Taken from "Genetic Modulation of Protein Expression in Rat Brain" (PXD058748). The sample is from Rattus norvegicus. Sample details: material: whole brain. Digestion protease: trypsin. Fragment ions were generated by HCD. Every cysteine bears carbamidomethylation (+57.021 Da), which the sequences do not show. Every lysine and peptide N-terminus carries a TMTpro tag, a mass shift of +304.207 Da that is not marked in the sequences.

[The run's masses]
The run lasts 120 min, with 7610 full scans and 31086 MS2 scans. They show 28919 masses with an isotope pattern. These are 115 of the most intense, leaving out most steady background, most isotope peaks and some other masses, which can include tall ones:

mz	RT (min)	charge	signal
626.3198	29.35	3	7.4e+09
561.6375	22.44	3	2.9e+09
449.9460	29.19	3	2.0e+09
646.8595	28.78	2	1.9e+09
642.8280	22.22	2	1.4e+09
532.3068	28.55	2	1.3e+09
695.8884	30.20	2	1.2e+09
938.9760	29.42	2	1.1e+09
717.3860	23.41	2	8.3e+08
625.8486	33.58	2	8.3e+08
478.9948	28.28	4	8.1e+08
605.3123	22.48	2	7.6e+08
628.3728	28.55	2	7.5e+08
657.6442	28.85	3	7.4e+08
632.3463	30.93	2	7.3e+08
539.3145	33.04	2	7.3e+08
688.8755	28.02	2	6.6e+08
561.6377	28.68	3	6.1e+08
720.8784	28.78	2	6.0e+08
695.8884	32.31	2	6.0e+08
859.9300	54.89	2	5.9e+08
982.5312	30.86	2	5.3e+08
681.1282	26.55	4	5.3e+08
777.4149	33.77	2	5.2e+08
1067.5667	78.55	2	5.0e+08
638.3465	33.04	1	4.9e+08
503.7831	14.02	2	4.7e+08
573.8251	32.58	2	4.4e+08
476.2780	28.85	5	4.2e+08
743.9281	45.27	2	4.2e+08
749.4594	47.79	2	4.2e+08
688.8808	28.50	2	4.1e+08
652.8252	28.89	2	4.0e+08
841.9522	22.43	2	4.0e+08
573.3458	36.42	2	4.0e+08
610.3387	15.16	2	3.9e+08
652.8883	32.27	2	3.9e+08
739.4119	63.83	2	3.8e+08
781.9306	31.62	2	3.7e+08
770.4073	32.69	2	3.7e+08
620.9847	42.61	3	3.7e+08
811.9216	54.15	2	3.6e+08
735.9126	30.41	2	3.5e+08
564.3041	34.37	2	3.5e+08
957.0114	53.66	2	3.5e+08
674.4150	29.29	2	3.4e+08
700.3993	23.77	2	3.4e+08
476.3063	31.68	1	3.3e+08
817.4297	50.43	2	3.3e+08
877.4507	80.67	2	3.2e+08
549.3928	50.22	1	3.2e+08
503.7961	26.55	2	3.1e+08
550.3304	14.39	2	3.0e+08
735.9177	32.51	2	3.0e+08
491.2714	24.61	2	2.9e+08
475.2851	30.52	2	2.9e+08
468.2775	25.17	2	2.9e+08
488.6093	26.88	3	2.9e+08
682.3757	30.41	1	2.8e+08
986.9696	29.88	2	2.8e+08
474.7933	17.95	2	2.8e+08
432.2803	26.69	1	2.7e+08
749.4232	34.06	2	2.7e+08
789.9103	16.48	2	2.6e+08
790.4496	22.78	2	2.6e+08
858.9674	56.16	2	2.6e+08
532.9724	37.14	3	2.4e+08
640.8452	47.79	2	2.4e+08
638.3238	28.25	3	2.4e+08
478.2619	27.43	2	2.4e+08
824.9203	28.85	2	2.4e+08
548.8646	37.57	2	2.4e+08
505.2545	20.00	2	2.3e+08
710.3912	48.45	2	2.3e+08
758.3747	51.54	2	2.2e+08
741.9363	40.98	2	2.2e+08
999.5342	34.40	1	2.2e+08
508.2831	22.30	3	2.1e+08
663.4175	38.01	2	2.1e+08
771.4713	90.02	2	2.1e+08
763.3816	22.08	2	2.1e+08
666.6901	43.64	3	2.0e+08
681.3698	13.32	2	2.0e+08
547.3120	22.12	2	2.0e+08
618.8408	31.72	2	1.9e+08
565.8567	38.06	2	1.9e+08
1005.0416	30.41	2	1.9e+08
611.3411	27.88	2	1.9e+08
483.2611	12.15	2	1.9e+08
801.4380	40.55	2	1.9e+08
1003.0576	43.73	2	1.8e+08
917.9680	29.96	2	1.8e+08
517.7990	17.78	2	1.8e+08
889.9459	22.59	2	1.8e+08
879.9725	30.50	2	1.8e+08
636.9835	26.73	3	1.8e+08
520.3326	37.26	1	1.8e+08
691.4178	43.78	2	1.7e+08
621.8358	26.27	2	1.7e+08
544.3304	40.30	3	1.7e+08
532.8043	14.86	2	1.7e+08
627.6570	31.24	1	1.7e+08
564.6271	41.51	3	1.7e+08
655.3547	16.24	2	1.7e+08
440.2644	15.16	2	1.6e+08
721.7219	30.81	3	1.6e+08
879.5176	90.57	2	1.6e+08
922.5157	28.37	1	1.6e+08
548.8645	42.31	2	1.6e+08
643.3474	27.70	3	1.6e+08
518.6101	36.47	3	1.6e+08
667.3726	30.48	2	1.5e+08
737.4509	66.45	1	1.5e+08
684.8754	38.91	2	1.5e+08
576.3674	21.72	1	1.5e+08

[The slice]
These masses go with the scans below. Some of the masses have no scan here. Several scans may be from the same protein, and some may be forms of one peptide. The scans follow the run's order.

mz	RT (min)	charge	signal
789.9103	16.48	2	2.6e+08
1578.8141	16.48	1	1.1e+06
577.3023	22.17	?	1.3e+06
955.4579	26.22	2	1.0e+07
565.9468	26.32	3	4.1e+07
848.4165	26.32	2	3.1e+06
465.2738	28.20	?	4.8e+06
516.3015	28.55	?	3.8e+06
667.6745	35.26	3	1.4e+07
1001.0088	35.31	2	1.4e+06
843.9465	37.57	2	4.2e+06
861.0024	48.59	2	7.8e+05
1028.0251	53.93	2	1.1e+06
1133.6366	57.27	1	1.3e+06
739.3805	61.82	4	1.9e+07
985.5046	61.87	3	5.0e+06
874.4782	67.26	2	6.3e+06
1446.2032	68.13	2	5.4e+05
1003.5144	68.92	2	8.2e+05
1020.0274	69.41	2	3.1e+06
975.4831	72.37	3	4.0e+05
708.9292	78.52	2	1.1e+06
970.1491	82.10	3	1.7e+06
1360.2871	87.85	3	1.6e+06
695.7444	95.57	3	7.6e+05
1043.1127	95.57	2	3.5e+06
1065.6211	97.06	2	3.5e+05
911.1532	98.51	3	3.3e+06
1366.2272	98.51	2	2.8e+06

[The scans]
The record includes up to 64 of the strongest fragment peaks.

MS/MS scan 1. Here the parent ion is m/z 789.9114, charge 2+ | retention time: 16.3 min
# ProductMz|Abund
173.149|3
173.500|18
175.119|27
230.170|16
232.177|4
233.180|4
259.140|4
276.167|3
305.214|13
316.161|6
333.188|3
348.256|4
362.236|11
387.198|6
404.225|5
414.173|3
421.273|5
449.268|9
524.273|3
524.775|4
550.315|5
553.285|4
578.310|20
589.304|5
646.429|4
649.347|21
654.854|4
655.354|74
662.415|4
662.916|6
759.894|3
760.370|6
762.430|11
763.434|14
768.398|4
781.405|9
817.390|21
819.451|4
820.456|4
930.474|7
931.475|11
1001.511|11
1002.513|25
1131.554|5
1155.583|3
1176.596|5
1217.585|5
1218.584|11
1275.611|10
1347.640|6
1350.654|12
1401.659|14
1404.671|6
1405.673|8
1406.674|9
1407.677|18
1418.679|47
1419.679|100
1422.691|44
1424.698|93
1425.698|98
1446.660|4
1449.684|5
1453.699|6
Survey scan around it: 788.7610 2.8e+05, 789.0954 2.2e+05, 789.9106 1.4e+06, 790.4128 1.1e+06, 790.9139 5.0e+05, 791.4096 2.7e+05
Best candidate: GSEALGGGGGGAAGTR
Confidence in the match: 99%
From: Sodium- and chloride-dependent GABA transporter 3 (Slc6a11, P31647)
Peak assignments:
- y1, 175.119
- y2-NH3, 259.140
- y2, 276.167
- tag ion, 305.214
- y3-NH3, 316.161
- y3, 333.188
- b1, 362.236
- y4-NH3, 387.198
- y4, 404.225
- a2, 421.273
- b2, 449.268
- a3, 550.315
- b3, 578.310
- y7, 589.304
- b4, 649.347
- y10, 760.370
- b5, 762.430
- y11, 817.390
- b6, 819.451
- b6 13C, 820.456
- y12, 930.474
- y13, 1001.511
- y15, 1217.585

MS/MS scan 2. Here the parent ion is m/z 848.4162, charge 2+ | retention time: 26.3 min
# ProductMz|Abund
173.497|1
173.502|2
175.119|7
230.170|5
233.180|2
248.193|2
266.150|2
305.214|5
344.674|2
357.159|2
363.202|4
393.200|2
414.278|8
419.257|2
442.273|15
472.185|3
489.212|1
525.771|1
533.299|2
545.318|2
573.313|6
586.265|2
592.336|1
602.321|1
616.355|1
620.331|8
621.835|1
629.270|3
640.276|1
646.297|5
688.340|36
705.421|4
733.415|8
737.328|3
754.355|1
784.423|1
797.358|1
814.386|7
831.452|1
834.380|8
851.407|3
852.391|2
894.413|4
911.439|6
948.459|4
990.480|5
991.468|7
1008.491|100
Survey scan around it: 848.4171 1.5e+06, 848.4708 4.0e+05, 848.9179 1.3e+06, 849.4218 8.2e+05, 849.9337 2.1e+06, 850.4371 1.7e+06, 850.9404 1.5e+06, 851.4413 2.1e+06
Best candidate: HMDPPPAPMQDR
Confidence in the match: 99%
From: Microtubule-associated protein 1B (Map1b, P15205)
Peak assignments:
- y1, 175.119
- int. PPA, 266.150
- tag ion, 305.214
- int. PMQ, 357.159
- int. PPPA, 363.202
- a1, 414.278
- b1, 442.273
- int. PMQD, 472.185
- b7++, 525.771
- a2, 545.318
- b2, 573.313
- y5-NH3, 629.270
- int. PAPMQD, 640.276
- y5, 646.297
- b3, 688.340
- y7-NH3, 797.358
- y7, 814.386
- y8-NH3, 894.413
- y8, 911.439
- y9-H2O, 990.480
- y9-NH3, 991.468
- y9, 1008.491

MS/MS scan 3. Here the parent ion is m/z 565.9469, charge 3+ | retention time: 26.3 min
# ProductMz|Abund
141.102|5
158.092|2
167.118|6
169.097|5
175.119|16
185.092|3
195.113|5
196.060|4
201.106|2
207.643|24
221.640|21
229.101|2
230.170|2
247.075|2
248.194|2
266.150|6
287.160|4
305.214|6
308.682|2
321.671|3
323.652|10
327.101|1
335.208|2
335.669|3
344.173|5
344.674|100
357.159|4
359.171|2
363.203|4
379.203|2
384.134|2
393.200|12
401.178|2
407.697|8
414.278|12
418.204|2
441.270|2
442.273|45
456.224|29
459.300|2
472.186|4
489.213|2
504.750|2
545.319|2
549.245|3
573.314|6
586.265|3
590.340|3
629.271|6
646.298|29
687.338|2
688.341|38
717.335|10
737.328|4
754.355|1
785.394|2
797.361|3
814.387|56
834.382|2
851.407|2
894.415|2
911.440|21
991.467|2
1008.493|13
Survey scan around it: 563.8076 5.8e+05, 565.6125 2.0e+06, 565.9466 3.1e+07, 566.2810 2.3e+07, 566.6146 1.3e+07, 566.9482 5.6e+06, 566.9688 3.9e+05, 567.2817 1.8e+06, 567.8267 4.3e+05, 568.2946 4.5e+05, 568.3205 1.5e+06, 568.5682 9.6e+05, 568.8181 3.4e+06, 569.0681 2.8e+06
Same neutral mass as scan 2, at another charge and at about the same time. Recurring here: that scan's b1, b2, b3, y1, y5, y7, y8 and y9.
Best candidate: HMDPPPAPMQDR
Confidence in the match: 99%
From: Microtubule-associated protein 1B (Map1b, P15205)
Peak assignments:
- int. PA-CO, 141.102
- y1-NH3, 158.092
- int. PP-CO, 167.118
- int. PA, 169.097
- y1, 175.119
- int. PP, 195.113
- int. PM-CO, 201.106
- b1++, 221.640
- int. PM, 229.101
- int. MD, 247.075
- int. PPA, 266.150
- b2++, 287.160
- tag ion, 305.214
- y5++, 323.652
- b3-H2O++, 335.669
- b3++, 344.674
- int. PMQ, 357.159
- y6++, 359.171
- int. PPPA, 363.203
- b4++, 393.200
- y3-NH3, 401.178
- y7++, 407.697
- a1, 414.278
- y3, 418.204
- b1, 442.273
- y8++, 456.224
- int. PMQD, 472.186
- y9++, 504.750
- a2, 545.319
- y4, 549.245
- b2, 573.314
- y5-NH3, 629.271
- y5, 646.298
- b3, 688.341
- y6, 717.335
- b4, 785.394
- y7-NH3, 797.361
- y7, 814.387
- y8-NH3, 894.415
- y8, 911.440
- y9-NH3, 991.467
- y9, 1008.493

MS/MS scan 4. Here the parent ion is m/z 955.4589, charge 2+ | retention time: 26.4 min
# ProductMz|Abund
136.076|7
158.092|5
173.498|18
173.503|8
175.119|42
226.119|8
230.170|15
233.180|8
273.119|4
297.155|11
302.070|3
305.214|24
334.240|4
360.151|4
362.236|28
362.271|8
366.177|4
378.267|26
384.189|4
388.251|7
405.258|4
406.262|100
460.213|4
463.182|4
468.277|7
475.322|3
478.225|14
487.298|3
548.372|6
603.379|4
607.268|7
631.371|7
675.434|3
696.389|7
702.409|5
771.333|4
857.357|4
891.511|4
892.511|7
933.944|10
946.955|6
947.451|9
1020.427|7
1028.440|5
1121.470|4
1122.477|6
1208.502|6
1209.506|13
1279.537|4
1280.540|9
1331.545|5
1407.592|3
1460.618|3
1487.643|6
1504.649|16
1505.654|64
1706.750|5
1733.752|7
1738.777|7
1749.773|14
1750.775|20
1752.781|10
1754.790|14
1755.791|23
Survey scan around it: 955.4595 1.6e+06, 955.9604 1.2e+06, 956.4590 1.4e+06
Best candidate: TPQASTYSYETSDR
Confidence in the match: 99%
From: Microtubule-associated protein 1B (Map1b, P15205)
Peak assignments:
- imm Y, 136.076
- y1-NH3, 158.092
- y1, 175.119
- int. PQ, 226.119
- y2-NH3, 273.119
- int. PQA, 297.155
- tag ion, 305.214
- y3-NH3, 360.151
- a1, 378.267
- int. PQAS, 384.189
- b1, 406.262
- y4-H2O, 460.213
- a2, 475.322
- y4, 478.225
- a3, 603.379
- y5, 607.268
- b3, 631.371
- b4, 702.409
- y7, 857.357
- p-NH3++, 946.955
- p-NH3++ 13C, 947.451
- y8, 1020.427
- y9, 1121.470
- y10, 1208.502
- y11, 1279.537
- y12, 1407.592
- y13-NH3, 1487.643
- y13, 1504.649

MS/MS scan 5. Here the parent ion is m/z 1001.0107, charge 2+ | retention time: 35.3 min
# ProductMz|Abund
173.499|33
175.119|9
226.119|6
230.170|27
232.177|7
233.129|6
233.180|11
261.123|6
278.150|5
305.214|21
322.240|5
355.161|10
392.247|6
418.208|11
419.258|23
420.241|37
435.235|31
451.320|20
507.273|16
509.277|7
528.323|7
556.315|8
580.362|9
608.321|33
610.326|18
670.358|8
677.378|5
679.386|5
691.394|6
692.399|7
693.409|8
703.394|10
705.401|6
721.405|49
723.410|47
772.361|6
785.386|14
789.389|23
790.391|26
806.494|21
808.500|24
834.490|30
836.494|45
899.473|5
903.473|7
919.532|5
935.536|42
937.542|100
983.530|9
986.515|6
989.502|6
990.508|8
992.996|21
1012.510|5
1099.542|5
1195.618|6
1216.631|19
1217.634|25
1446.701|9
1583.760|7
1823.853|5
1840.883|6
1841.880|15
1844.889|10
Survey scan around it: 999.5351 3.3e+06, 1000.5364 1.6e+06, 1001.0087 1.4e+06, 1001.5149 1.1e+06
Best candidate: NHNDLNSLPQEPYR
Confidence in the match: 99%
From: Lysosomal alpha-glucosidase (Gaa, Q6P7A9)
Peak assignments:
- y1, 175.119
- tag ion, 305.214
- y3-NH3, 418.208
- b1, 419.258
- y3, 435.235
- a2, 528.323
- b2, 556.315
- b3, 670.358
- y6-NH3, 772.361
- b4, 785.386
- y6, 789.389
- y8, 989.502
- b6, 1012.510
- b7, 1099.542
- y10, 1216.631
- y10 13C, 1217.634

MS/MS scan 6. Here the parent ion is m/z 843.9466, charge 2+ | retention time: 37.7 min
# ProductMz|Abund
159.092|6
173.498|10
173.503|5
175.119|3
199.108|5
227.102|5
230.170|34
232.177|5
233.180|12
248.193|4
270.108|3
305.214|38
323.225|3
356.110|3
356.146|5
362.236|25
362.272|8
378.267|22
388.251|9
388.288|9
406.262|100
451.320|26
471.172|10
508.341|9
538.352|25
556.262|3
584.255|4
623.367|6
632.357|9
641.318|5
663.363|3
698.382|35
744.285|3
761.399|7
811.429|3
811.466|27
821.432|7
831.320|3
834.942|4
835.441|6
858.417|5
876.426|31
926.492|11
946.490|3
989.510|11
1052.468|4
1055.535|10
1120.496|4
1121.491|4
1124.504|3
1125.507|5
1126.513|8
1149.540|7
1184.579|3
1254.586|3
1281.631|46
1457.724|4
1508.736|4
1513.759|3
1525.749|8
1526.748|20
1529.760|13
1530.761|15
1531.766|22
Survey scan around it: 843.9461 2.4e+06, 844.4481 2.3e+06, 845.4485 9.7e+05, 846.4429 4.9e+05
Best candidate: TPEEDLCSK
Confidence in the match: 99%
From: Large ribosomal subunit protein bL28m (Mrpl28, A0A8I6AFT9)
Peak assignments:
- int. PE-CO, 199.108
- int. PE, 227.102
- tag ion, 305.214
- int. PEE, 356.146
- a1, 378.267
- b1, 406.262
- y1, 451.320
- int. PEED, 471.172
- y2, 538.352
- int. PEEDL, 584.255
- b3, 632.357
- y8++, 641.318
- y3, 698.382
- int. PEEDLC, 744.285
- b4, 761.399
- y4, 811.466
- p-H2O++, 834.942
- p-NH3++, 835.441
- b5-H2O, 858.417
- b5, 876.426
- y5, 926.492
- b6, 989.510
- y6, 1055.535
- b7, 1149.540
- y7, 1184.579
- y8, 1281.631

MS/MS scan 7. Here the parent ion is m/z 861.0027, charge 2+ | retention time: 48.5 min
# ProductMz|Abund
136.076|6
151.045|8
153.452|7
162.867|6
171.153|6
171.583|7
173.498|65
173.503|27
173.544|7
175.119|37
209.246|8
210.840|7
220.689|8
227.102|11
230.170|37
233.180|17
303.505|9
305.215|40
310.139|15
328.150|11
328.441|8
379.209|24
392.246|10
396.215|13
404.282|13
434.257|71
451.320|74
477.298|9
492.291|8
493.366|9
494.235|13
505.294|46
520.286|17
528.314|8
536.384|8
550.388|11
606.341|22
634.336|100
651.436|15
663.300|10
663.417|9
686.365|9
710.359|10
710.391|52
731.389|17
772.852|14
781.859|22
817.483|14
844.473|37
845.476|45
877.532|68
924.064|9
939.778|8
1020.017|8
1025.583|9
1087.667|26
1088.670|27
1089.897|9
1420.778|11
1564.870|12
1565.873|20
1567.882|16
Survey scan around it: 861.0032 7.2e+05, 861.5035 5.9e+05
Best candidate: EAEPLPETVK
Confidence in the match: 99%
From: Mediator of RNA polymerase II transcription subunit 6 (Med6, A0ABZ3NNJ8)
Peak assignments:
- tag ion, 305.215
- int. PET-H2O, 310.139
- int. PET, 328.150
- b1, 434.257
- y1, 451.320
- a2, 477.298
- b2, 505.294
- y2, 550.388
- a3, 606.341
- b3, 634.336
- y3, 651.436
- b4, 731.389
- b5, 844.473
- y5, 877.532
- y7, 1087.667
- y7 13C, 1088.670

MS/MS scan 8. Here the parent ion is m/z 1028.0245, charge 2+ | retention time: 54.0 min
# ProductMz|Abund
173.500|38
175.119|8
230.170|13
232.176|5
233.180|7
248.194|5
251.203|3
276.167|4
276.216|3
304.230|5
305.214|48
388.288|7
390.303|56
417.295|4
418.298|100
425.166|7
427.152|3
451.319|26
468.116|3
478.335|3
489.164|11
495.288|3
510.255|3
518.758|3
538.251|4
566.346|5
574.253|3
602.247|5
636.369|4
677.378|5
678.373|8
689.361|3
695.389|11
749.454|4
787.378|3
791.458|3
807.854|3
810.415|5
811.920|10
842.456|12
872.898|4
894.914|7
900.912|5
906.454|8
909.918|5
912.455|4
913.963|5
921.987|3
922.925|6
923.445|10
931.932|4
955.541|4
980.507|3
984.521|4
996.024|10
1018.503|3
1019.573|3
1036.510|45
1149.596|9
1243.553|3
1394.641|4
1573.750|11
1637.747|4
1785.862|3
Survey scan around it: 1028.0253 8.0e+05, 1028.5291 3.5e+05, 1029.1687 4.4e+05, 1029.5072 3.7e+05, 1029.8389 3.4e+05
Best candidate: IPM(ox)EDIPEDEDK
Confidence in the match: 99%
From: 1-acyl-sn-glycerol-3-phosphate acyltransferase delta (Agpat4, Q924S1)
Peak assignments:
- tag ion, 305.214
- a1, 390.303
- b1, 418.298
- y1, 451.319
- int. PM(ox)ED, 489.164
- y6++, 518.758
- y2, 566.346
- int. PM(ox)EDI, 602.247
- y3-H2O, 677.378
- y3, 695.389
- y4, 810.415
- b5-CH4SO, 842.456
- b5, 906.454
- b6-CH4SO, 955.541
- p-CH4SO++, 996.024
- y6-H2O, 1018.503
- y6, 1036.510
- y7, 1149.596
- y11-CH4SO, 1573.750
- y11, 1637.747

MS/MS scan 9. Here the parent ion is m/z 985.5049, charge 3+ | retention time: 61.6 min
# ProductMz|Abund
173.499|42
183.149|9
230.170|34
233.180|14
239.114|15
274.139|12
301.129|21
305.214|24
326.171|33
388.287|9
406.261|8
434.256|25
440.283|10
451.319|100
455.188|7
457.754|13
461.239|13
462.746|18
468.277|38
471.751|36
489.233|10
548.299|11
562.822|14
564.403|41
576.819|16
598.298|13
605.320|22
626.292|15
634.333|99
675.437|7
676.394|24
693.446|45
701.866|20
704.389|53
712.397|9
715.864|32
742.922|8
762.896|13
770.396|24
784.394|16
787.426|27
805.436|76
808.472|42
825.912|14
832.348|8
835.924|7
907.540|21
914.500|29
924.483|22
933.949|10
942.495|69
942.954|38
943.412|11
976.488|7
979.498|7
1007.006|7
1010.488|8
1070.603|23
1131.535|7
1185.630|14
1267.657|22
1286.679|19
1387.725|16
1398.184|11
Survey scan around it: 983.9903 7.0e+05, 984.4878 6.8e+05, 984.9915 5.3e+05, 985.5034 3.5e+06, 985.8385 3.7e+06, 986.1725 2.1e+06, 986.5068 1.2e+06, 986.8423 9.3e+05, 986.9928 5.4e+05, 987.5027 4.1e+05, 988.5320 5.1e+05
Best candidate: ENGVTHPIDYHTTDYVDEIK
Confidence in the match: 99%
From: Synaptic vesicle membrane protein VAT-1 homolog (Vat1, Q3MIE4)
Peak assignments:
- int. TH, 239.114
- int. YH, 301.129
- tag ion, 305.214
- int. PID, 326.171
- a1, 406.261
- b1, 434.256
- y1, 451.319
- int. HTTD, 455.188
- b6-H2O++, 462.746
- b6++, 471.751
- int. PIDY, 489.233
- b2, 548.299
- y2, 564.403
- b8++, 576.819
- b3, 605.320
- int. PIDYH, 626.292
- b9++, 634.333
- y3-H2O, 675.437
- a4, 676.394
- y3, 693.446
- b4, 704.389
- b10++, 715.864
- y10++, 762.896
- b11++, 784.394
- b5-H2O, 787.426
- b5, 805.436
- y4, 808.472
- b12-H2O++, 825.912
- y5, 907.540
- a6, 914.500
- b6-H2O, 924.483
- b14-H2O++, 933.949
- b6, 942.495
- b14++, 942.954
- p-H2O+++, 979.498
- y14++, 1007.006
- y6, 1070.603
- b17++, 1131.535
- y7, 1185.630
- b9, 1267.657
- y8, 1286.679
- y9, 1387.725

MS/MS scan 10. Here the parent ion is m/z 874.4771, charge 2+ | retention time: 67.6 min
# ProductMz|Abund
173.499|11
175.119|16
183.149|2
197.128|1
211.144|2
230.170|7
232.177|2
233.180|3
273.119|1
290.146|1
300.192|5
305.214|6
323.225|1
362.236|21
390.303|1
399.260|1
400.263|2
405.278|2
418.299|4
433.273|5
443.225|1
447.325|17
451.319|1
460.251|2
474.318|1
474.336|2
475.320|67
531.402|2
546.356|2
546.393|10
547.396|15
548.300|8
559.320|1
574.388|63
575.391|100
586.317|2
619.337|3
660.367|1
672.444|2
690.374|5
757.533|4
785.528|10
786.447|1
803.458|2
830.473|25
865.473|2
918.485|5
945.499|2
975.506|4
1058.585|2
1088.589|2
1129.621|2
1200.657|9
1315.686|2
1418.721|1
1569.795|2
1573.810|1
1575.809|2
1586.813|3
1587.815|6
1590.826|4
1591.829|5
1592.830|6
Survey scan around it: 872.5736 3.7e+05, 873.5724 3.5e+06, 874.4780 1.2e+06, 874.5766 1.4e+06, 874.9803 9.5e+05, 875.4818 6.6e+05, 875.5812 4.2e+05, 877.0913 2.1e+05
Best candidate: QDAALDGITVAVDR
Confidence in the match: 99%
From: Synaptosomal-associated protein 47 (Snap47, Q6P6S0)
Peak assignments:
- y1, 175.119
- y2-NH3, 273.119
- y2, 290.146
- tag ion, 305.214
- a1, 405.278
- b1, 433.273
- y4-NH3, 443.225
- y4, 460.251
- b2, 548.300
- y5, 559.320
- b3, 619.337
- y6, 660.367
- b4, 690.374
- b5, 803.458
- y8, 830.473
- p-H2O++, 865.473
- b6, 918.485
- y9, 945.499
- b7, 975.506
- y10, 1058.585
- b8, 1088.589
- y11, 1129.621
- y12, 1200.657
- y13, 1315.686

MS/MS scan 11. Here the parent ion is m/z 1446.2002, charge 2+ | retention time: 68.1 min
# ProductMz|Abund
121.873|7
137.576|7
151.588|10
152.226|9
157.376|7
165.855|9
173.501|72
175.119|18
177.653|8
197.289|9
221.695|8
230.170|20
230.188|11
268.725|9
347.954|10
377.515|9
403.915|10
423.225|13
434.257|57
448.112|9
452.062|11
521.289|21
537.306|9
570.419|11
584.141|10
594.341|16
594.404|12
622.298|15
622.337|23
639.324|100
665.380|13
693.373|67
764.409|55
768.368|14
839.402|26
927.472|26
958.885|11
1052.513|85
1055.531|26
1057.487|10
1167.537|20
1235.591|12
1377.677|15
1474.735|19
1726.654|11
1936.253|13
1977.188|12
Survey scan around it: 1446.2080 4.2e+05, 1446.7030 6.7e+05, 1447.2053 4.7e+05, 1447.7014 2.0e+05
Best candidate: ESTAAYQTSSSPPIDAAAAEPYGFR
Confidence in the match: 99%
From: Microtubule-associated protein 1B (Map1b, P15205)
Peak assignments:
- y1, 175.119
- int. PPID, 423.225
- b1, 434.257
- b2, 521.289
- a3, 594.341
- y5-NH3, 622.298
- b3, 622.337
- y5, 639.324
- a4, 665.380
- b4, 693.373
- b5, 764.409
- y6, 768.368
- y7, 839.402
- b6, 927.472
- y10, 1052.513
- b7, 1055.531
- y11, 1167.537
- y13, 1377.677
- y14, 1474.735

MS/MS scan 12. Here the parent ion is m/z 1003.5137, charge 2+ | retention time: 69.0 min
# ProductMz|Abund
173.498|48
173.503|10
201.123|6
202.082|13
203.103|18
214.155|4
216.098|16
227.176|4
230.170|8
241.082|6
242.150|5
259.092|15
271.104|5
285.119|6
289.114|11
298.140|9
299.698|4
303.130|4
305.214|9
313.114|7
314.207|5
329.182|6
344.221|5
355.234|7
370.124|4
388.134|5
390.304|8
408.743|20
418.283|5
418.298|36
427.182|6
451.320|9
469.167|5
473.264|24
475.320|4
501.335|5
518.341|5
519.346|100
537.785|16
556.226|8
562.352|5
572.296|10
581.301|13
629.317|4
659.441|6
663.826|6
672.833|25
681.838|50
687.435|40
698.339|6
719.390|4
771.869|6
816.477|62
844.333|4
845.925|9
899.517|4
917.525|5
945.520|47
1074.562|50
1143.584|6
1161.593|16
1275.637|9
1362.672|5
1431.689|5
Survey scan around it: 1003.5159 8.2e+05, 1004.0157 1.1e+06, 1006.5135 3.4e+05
Best candidate: LTPAEEESNSSQLLSP
Confidence in the match: 99%
From: Metaxin (Mtx3, A0ABK0LPS2)
Peak assignments:
- int. LS, 201.123
- int. SN, 202.082
- y2, 203.103
- int. QL-CO, 214.155
- int. SQ, 216.098
- int. LL, 227.176
- int. EE-H2O, 241.082
- int. QL, 242.150
- int. EE, 259.092
- int. SNS-H2O, 271.104
- int. SSQ-H2O, 285.119
- int. SNS, 289.114
- int. PAE, 298.140
- int. SSQ, 303.130
- tag ion, 305.214
- int. LLS, 314.207
- int. SQL, 329.182
- int. QLL, 355.234
- int. EEE-H2O, 370.124
- int. EEE, 388.134
- a1, 390.304
- b1, 418.298
- int. PAEE, 427.182
- b2-H2O, 501.335
- b2, 519.346
- int. PAEEE, 556.226
- a4, 659.441
- b4, 687.435
- b5, 816.477
- a6, 917.525
- b6, 945.520
- b7, 1074.562
- b8-H2O, 1143.584
- b8, 1161.593
- b9, 1275.637
- b10, 1362.672
- b11-H2O, 1431.689

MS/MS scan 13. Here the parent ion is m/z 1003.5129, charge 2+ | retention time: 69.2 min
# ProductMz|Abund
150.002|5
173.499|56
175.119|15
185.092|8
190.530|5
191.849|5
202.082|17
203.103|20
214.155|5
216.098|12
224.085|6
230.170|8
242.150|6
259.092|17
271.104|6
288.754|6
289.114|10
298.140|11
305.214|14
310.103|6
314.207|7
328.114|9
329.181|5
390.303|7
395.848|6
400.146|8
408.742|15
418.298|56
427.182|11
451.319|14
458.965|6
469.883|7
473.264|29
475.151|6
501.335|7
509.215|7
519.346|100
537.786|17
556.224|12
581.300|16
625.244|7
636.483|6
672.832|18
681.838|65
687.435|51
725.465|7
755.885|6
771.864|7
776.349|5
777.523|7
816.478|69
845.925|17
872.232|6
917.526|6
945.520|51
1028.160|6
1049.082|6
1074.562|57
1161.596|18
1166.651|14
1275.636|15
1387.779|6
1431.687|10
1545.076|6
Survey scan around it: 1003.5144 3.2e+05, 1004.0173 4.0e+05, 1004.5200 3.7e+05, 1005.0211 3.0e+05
Same precursor as scan 12 and at about the same time. Shared peaks include that scan's b2, b4, b5, b6, b7, b8, b9 and y2.
Best candidate: LTPAEEESNSSQLLSP
Confidence in the match: 99%
From: Metaxin (Mtx3, A0ABK0LPS2)
Peak assignments:
- y2-H2O, 185.092
- int. SN, 202.082
- y2, 203.103
- int. QL-CO, 214.155
- int. SQ, 216.098
- int. QL, 242.150
- int. EE, 259.092
- int. SNS-H2O, 271.104
- int. SNS, 289.114
- int. PAE, 298.140
- tag ion, 305.214
- int. LLS, 314.207
- int. SQL, 329.181
- a1, 390.303
- b1, 418.298
- int. PAEE, 427.182
- b2-H2O, 501.335
- b2, 519.346
- int. PAEEE, 556.224
- b4, 687.435
- b5, 816.478
- a6, 917.526
- b6, 945.520
- b7, 1074.562
- b8, 1161.596
- b9, 1275.636
- b11-H2O, 1431.687

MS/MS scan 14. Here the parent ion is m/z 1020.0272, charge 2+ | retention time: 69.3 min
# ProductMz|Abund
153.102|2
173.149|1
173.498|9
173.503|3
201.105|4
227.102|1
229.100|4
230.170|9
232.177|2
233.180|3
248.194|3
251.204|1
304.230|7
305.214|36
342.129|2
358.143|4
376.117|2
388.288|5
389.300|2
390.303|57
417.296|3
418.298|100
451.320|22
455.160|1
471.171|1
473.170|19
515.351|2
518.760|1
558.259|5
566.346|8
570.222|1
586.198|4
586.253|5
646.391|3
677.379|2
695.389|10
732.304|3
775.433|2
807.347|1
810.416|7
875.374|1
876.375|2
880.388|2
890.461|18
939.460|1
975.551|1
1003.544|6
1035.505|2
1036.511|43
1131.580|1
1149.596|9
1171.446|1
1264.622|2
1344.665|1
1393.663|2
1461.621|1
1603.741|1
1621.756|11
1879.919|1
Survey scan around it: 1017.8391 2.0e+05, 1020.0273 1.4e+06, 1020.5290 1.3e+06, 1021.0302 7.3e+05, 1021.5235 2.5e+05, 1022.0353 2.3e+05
Against scan 8, this peptide measures about 15.99 Da lighter. Recurring here: scan 8's b1, y1, y2, y3, y4, y6, y6++ and y7. Shifted by that mass: that scan's b5 to 890.461, y11 to 1621.756.
Best candidate: IPMEDIPEDEDK
Confidence in the match: 99%
From: 1-acyl-sn-glycerol-3-phosphate acyltransferase delta (Agpat4, Q924S1)
Peak assignments:
- int. PM-CO, 201.105
- int. PE, 227.102
- int. PM, 229.100
- tag ion, 305.214
- int. PED, 342.129
- int. PME, 358.143
- int. MED, 376.117
- a1, 390.303
- b1, 418.298
- y1, 451.320
- int. PEDE, 471.171
- int. PMED, 473.170
- b2, 515.351
- y6++, 518.760
- y2, 566.346
- int. PEDED, 586.198
- int. PMEDI, 586.253
- b3, 646.391
- y3-H2O, 677.379
- y3, 695.389
- b4, 775.433
- y4, 810.416
- b5, 890.461
- y5, 939.460
- a6, 975.551
- b6, 1003.544
- y6, 1036.511
- y7-H2O, 1131.580
- y7, 1149.596
- y8, 1264.622
- b9, 1344.665
- y9, 1393.663
- y11-H2O, 1603.741
- y11, 1621.756

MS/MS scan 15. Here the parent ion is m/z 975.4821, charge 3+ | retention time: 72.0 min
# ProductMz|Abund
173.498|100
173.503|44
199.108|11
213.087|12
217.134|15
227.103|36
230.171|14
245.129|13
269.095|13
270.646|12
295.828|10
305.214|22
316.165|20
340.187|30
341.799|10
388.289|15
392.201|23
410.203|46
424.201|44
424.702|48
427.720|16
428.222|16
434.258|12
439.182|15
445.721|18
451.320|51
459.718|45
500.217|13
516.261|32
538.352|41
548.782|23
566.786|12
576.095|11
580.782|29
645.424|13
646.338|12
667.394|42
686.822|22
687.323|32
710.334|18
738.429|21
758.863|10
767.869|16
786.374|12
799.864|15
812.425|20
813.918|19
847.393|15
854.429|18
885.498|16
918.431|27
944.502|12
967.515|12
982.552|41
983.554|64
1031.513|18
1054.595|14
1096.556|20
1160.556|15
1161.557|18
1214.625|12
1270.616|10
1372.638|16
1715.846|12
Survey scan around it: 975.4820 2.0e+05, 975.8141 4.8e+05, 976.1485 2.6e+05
Best candidate: EM(ox)EHALEPDPELCAPFAESK
Confidence in the match: 99%
From: RIKEN cDNA D430041D05 gene like (G2, A0A8I6GJS5)
Peak assignments:
- tag ion, 305.214
- int. APF, 316.165
- int. LEP, 340.187
- b4++, 424.201
- b4++ 13C, 424.702
- b1, 434.258
- int. EPDP, 439.182
- y1, 451.320
- b5++, 459.718
- int. PELC, 500.217
- b6++, 516.261
- y2, 538.352
- b7++, 580.782
- b3-CH4SO, 646.338
- y3, 667.394
- b9++, 686.822
- b9++ 13C, 687.323
- b3, 710.334
- y4, 738.429
- b11++, 799.864
- b4, 847.393
- b5-CH4SO, 854.429
- y5, 885.498
- b5, 918.431
- b6-CH4SO, 967.515
- y6, 982.552
- b6, 1031.513
- b7-CH4SO, 1096.556
- b7, 1160.556
- b7 13C, 1161.557
- b9, 1372.638

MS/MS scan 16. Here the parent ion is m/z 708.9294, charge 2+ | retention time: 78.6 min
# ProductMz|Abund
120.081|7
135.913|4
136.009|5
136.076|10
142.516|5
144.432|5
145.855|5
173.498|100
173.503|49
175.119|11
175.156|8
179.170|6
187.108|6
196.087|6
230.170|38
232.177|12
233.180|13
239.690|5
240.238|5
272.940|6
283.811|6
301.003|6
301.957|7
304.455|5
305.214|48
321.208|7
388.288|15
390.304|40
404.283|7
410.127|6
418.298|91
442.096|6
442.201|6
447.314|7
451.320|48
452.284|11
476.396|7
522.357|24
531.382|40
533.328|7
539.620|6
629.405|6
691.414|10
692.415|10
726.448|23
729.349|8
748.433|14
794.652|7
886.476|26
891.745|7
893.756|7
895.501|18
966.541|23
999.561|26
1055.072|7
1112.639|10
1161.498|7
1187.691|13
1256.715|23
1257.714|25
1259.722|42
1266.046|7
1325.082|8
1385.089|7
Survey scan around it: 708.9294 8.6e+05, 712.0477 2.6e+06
Best candidate: LLCGFAK
Confidence in the match: 99%
From: VPS8 subunit of CORVET complex (Vps8, A0A8I5XWN5)
Peak assignments:
- imm F, 120.081
- tag ion, 305.214
- a1, 390.304
- b1, 418.298
- y1, 451.320
- y2, 522.357
- b2, 531.382
- b3, 691.414
- y4, 726.448
- b4, 748.433
- y5, 886.476
- b5, 895.501
- b6, 966.541
- y6, 999.561

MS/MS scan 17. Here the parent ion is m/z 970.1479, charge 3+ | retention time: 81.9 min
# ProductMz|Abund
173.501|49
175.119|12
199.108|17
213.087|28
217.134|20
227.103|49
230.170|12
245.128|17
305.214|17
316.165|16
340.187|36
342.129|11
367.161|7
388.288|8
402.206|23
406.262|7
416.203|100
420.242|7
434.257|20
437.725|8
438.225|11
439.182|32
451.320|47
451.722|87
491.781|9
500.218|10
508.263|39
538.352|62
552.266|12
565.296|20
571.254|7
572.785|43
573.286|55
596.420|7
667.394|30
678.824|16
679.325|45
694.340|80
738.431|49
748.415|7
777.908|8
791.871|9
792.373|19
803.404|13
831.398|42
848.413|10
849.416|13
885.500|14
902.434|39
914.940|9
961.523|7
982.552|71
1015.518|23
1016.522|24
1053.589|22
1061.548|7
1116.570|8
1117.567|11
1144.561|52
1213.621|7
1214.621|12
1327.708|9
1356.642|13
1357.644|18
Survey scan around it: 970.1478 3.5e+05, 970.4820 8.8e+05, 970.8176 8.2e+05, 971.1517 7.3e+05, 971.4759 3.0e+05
Compared with scan 15, the neutral mass is about 16.00 Da lighter. Shared peaks include scan 15's b1, y1, y2, y3, y4, y5 and y6. Shifted by that mass, divided by the ion's charge: scan 15's b3 to 694.340, b4 to 831.398, b4++ to 416.203, b5 to 902.434, b5++ to 451.722.
Best candidate: EMEHALEPDPELCAPFAESK
Confidence in the match: 99%
From: RIKEN cDNA D430041D05 gene like (G2, A0A8I6GJS5)
Peak assignments:
- int. EP-CO, 199.108
- int. PD, 213.087
- int. PF-CO, 217.134
- int. EP, 227.103
- int. PF, 245.128
- tag ion, 305.214
- int. APF, 316.165
- int. LEP, 340.187
- int. EPD, 342.129
- a1, 406.262
- b4++, 416.203
- b1, 434.257
- int. EPDP, 439.182
- y1, 451.320
- b5++, 451.722
- y6++, 491.781
- int. PELC, 500.218
- b6++, 508.263
- y2, 538.352
- int. PDPEL, 552.266
- b2, 565.296
- int. PELCA, 571.254
- b7++, 572.785
- b7++ 13C, 573.286
- y3, 667.394
- b9++, 678.824
- b3, 694.340
- y4, 738.431
- b11++, 791.871
- a4, 803.404
- b4, 831.398
- b12++, 848.413
- y5, 885.500
- b5, 902.434
- y6, 982.552
- b6, 1015.518
- b6 13C, 1016.522
- y7, 1053.589
- a7, 1116.570
- b7, 1144.561
- y8, 1213.621
- b9, 1356.642
- b9 13C, 1357.644

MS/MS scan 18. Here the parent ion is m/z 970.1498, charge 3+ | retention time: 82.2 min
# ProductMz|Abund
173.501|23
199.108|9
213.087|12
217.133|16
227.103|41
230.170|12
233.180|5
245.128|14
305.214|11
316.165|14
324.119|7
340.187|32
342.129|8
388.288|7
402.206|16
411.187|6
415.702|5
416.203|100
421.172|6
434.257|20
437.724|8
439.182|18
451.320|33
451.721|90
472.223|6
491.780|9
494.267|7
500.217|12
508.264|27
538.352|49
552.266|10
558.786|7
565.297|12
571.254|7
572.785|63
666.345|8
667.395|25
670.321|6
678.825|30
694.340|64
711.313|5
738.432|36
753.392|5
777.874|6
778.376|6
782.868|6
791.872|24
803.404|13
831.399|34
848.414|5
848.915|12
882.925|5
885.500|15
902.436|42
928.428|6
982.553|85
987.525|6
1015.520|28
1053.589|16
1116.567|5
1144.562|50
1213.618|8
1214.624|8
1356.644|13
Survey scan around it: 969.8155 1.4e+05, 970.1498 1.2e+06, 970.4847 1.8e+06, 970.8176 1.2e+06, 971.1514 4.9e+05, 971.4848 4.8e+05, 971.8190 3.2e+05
The same precursor as scan 17 and at about the same time. The peaks in common include scan 17's y2, y3, y4, y5, y6, y6++, y7 and y8.
Best candidate: EMEHALEPDPELCAPFAESK
Confidence in the match: 99%
From: RIKEN cDNA D430041D05 gene like (G2, A0A8I6GJS5)
Peak assignments:
- int. EP-CO, 199.108
- int. PD, 213.087
- int. PF-CO, 217.133
- int. EP, 227.103
- int. PF, 245.128
- tag ion, 305.214
- int. APF, 316.165
- int. EPD-H2O, 324.119
- int. LEP, 340.187
- int. EPD, 342.129
- b4++, 416.203
- b1, 434.257
- int. EPDP, 439.182
- y1, 451.320
- b5++, 451.721
- y6++, 491.780
- int. PELC, 500.217
- b6++, 508.264
- y2, 538.352
- int. PDPEL, 552.266
- b2, 565.297
- int. PELCA, 571.254
- b7++, 572.785
- a3, 666.345
- y3, 667.395
- b9++, 678.825
- b3, 694.340
- y4, 738.432
- b11-H2O++, 782.868
- b11++, 791.872
- a4, 803.404
- b4, 831.399
- b12++, 848.414
- y5, 885.500
- b5, 902.436
- b13++, 928.428
- y6, 982.553
- a6, 987.525
- b6, 1015.520
- y7, 1053.589
- a7, 1116.567
- b7, 1144.562
- y8, 1213.618
- y8 13C, 1214.624
- b9, 1356.644

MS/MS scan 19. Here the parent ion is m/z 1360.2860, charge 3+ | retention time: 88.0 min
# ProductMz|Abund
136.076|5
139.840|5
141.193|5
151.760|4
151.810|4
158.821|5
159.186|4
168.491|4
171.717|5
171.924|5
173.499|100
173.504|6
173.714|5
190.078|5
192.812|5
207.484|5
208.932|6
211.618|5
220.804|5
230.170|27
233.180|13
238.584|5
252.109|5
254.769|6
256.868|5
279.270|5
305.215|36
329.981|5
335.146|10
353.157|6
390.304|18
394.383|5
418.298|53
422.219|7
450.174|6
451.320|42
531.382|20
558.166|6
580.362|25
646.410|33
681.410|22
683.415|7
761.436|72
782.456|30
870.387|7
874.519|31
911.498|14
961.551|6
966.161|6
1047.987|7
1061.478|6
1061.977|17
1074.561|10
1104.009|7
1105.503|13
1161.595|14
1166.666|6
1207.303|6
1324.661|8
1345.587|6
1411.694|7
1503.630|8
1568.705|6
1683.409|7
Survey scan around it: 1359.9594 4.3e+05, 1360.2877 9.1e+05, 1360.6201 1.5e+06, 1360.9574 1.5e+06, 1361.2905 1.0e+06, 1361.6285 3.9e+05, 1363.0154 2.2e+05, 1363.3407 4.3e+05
Best candidate: LLDDISNGYDDTEDGGHTLGDCSYSYETTEK
Confidence in the match: 99%
From: Microtubule-associated protein 1B (Map1b, P15205)
Peak assignments:
- imm Y, 136.076
- int. GGH, 252.109
- tag ion, 305.215
- int. GGHT, 353.157
- a1, 390.304
- b1, 418.298
- y1, 451.320
- b2, 531.382
- y2, 580.362
- b3, 646.410
- y3, 681.410
- b4, 761.436
- y4, 782.456
- b5, 874.519
- y5, 911.498
- b6, 961.551
- y15++, 1047.987
- b17++, 1061.478
- y6, 1074.561
- y7, 1161.595
- y8, 1324.661
- y9, 1411.694

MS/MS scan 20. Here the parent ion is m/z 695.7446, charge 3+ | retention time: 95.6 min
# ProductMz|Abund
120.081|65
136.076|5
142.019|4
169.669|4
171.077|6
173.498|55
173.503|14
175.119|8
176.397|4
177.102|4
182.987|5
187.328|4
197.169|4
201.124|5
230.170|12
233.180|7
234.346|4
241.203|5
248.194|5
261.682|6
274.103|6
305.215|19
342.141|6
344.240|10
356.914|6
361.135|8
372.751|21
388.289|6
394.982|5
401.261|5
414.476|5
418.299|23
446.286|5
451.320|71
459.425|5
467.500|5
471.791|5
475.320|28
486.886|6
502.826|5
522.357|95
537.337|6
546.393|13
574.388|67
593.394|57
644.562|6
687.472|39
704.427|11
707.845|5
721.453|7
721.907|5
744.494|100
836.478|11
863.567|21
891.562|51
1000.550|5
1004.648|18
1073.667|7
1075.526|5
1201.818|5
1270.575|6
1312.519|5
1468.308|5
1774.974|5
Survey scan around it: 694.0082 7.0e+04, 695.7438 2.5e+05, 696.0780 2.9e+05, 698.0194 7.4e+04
Best candidate: LGVLGFLSTGDQAAK
Confidence in the match: 99%
From: Neuroligin-2 (Nlgn2, Q62888) (or a close relative)
Peak assignments:
- imm F, 120.081
- int. LS, 201.124
- y2++, 261.682
- int. TGD, 274.103
- tag ion, 305.215
- int. STGD, 361.135
- b1, 418.299
- y1, 451.320
- b2, 475.320
- y2, 522.357
- a3, 546.393
- b3, 574.388
- y3, 593.394
- b4, 687.472
- y4-NH3, 704.427
- y4, 721.453
- b5, 744.494
- y5, 836.478
- a6, 863.567
- b6, 891.562
- b7, 1004.648
- b8-H2O, 1073.667

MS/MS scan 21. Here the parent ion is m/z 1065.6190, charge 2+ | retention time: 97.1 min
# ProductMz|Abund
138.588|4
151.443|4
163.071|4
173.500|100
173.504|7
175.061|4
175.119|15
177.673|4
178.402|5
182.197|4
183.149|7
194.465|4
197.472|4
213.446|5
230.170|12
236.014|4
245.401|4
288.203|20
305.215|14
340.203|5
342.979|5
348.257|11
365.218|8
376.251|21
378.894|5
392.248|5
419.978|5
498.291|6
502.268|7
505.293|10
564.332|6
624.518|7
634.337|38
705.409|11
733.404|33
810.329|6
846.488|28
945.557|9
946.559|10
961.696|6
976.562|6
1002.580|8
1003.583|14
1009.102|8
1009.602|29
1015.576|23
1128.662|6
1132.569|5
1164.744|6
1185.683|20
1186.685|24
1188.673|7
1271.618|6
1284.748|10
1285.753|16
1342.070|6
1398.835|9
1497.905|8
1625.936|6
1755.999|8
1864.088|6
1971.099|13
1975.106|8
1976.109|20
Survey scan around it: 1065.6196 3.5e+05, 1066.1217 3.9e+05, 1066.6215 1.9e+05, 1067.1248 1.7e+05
Best candidate: AEEVLVGLPLSSITEIR
Confidence in the match: 99%
From: Synaptosomal-associated protein 47 (Snap47, Q6P6S0)
Peak assignments:
- y1, 175.119
- y2, 288.203
- tag ion, 305.215
- a1, 348.257
- b1, 376.251
- int. PLSSI, 498.291
- b2, 505.293
- b3, 634.337
- a4, 705.409
- b4, 733.404
- b5, 846.488
- b6, 945.557
- b6 13C, 946.559
- b7, 1002.580
- y9, 1015.576
- y10, 1128.662
- y11, 1185.683
- y11 13C, 1186.685
- y12, 1284.748
- y15, 1625.936

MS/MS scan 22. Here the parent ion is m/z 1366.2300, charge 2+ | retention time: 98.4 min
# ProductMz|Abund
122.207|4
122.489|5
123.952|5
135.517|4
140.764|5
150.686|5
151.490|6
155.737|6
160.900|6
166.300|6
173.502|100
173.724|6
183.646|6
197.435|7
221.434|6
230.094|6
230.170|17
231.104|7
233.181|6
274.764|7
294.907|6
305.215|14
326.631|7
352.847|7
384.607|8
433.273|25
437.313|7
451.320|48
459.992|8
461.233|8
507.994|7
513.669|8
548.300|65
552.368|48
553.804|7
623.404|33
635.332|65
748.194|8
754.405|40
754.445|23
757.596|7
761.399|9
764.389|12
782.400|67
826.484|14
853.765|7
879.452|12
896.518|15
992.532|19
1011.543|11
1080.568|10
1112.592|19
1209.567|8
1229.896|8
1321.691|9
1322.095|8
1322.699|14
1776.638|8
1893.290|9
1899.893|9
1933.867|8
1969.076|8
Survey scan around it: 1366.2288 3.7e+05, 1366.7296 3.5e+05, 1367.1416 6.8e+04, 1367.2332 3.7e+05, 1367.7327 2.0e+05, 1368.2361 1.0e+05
Best candidate: QDSFPISLEQAVTDAAMATK
Confidence in the match: 99%
From: Microtubule-associated protein 2 (Map2, P15146)
Peak assignments:
- tag ion, 305.215
- b1, 433.273
- y1, 451.320
- b2, 548.300
- y2, 552.368
- y3, 623.404
- b3, 635.332
- a4, 754.405
- y4, 754.445
- y12-H2O++, 761.399
- b4-H2O, 764.389
- b4, 782.400
- b5, 879.452
- y6, 896.518
- b6, 992.532
- y7, 1011.543
- y8, 1112.592
- b9, 1321.691

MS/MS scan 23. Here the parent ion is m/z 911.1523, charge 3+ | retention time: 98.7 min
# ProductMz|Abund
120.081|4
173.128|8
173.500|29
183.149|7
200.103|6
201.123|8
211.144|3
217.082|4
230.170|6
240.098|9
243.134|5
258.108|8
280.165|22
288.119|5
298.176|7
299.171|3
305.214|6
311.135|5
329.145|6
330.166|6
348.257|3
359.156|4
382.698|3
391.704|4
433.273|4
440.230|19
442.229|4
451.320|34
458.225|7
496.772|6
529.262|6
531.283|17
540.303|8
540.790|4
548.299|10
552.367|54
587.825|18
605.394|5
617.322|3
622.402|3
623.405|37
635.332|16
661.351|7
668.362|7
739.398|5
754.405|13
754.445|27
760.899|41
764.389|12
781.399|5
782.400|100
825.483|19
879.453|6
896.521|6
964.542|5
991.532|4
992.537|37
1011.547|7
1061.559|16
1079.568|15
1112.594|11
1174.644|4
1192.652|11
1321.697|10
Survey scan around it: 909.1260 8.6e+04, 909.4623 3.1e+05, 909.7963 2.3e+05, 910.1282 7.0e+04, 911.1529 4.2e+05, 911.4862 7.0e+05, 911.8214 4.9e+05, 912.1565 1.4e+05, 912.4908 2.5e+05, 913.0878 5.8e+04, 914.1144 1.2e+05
Same neutral mass as scan 22, at another charge and at about the same time. Shared peaks include that scan's b9, y1, y2, y3, y4, y6, y7 and y8.
Best candidate: QDSFPISLEQAVTDAAMATK
Confidence in the match: 99%
From: Microtubule-associated protein 2 (Map2, P15146)
Peak assignments:
- imm F, 120.081
- int. IS-CO, 173.128
- int. PI-CO, 183.149
- int. QA, 200.103
- int. IS, 201.123
- int. PI, 211.144
- int. TD, 217.082
- int. EQ-H2O, 240.098
- int. LE, 243.134
- int. EQ, 258.108
- int. PIS-H2O, 280.165
- int. TDA, 288.119
- int. PIS, 298.176
- int. QAV, 299.171
- tag ion, 305.214
- int. EQA-H2O, 311.135
- int. EQA, 329.145
- int. SLE, 330.166
- int. TDAA, 359.156
- b1, 433.273
- int. LEQA, 442.229
- y1, 451.320
- int. SLEQ, 458.225
- int. PISLE, 540.303
- b2, 548.299
- y2, 552.367
- y3-H2O, 605.394
- b3-H2O, 617.322
- y3, 623.405
- b3, 635.332
- int. PISLEQ, 668.362
- a4, 754.405
- y4, 754.445
- b4-H2O, 764.389
- b4, 782.400
- y5, 825.483
- b5, 879.453
- y6, 896.521
- a6, 964.542
- b6, 992.537
- y7, 1011.547
- b7-H2O, 1061.559
- b7, 1079.568
- y8, 1112.594
- b8-H2O, 1174.644
- b8, 1192.652
- b9, 1321.697

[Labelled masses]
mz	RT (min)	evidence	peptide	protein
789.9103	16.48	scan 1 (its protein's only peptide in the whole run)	GSEALGGGGGGAAGTR	Slc6a11 (rests on one peptide)
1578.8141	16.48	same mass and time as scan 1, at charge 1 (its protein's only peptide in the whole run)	GSEALGGGGGGAAGTR	Slc6a11 (rests on one peptide)
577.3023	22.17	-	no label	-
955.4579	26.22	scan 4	TPQASTYSYETSDR	Map1b
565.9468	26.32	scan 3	HMDPPPAPMQDR	Map1b
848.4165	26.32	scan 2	HMDPPPAPMQDR	Map1b
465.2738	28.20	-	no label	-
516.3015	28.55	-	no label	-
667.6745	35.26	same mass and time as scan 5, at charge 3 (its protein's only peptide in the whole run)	NHNDLNSLPQEPYR	Gaa (rests on one peptide)
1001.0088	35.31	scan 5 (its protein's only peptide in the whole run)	NHNDLNSLPQEPYR	Gaa (rests on one peptide)
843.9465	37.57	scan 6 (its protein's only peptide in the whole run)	TPEEDLCSK	Mrpl28 (rests on one peptide)
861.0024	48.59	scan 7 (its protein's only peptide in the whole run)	EAEPLPETVK	Med6 (rests on one peptide)
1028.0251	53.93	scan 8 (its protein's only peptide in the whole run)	IPM(ox)EDIPEDEDK	Agpat4 (rests on one peptide)
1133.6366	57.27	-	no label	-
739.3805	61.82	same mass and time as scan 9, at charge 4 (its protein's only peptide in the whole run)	ENGVTHPIDYHTTDYVDEIK	Vat1 (rests on one peptide)
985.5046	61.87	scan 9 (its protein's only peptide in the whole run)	ENGVTHPIDYHTTDYVDEIK	Vat1 (rests on one peptide)
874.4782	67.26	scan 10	QDAALDGITVAVDR	Snap47
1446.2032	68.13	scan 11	ESTAAYQTSSSPPIDAAAAEPYGFR	Map1b
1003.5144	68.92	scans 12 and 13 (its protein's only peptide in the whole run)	LTPAEEESNSSQLLSP	Mtx3 (rests on one peptide)
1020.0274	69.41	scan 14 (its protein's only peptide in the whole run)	IPMEDIPEDEDK	Agpat4 (rests on one peptide)
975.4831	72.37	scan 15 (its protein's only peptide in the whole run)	EM(ox)EHALEPDPELCAPFAESK	RIKEN cDNA D430041D05 gene like (A0A8I6GJS5) (rests on one peptide)
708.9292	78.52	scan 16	LLCGFAK	Vps8
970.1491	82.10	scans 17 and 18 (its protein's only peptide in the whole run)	EMEHALEPDPELCAPFAESK	RIKEN cDNA D430041D05 gene like (A0A8I6GJS5) (rests on one peptide)
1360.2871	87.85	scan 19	LLDDISNGYDDTEDGGHTLGDCSYSYETTEK	Map1b
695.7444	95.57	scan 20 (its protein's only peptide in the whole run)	LGVLGFLSTGDQAAK	Nlgn2 (or a close relative) (rests on one peptide)
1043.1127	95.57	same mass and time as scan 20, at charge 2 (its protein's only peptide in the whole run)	LGVLGFLSTGDQAAK	Nlgn2 (or a close relative) (rests on one peptide)
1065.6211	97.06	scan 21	AEEVLVGLPLSSITEIR	Snap47
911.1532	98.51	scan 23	QDSFPISLEQAVTDAAMATK	Map2
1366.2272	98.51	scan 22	QDSFPISLEQAVTDAAMATK	Map2

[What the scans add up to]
- Scans 2, 3, 4, 11 and 19: 4 peptides of Microtubule-associated protein 1B (Map1b, P15205). These scans cover residues 1802-1826, 1976-2006, 2044-2057 and 2190-2201 of its 2461 residues.
- Scans 10 and 21: 2 peptides of Synaptosomal-associated protein 47 (Snap47, Q6P6S0). These scans cover residues 41-57 and 390-403 of its 419 residues.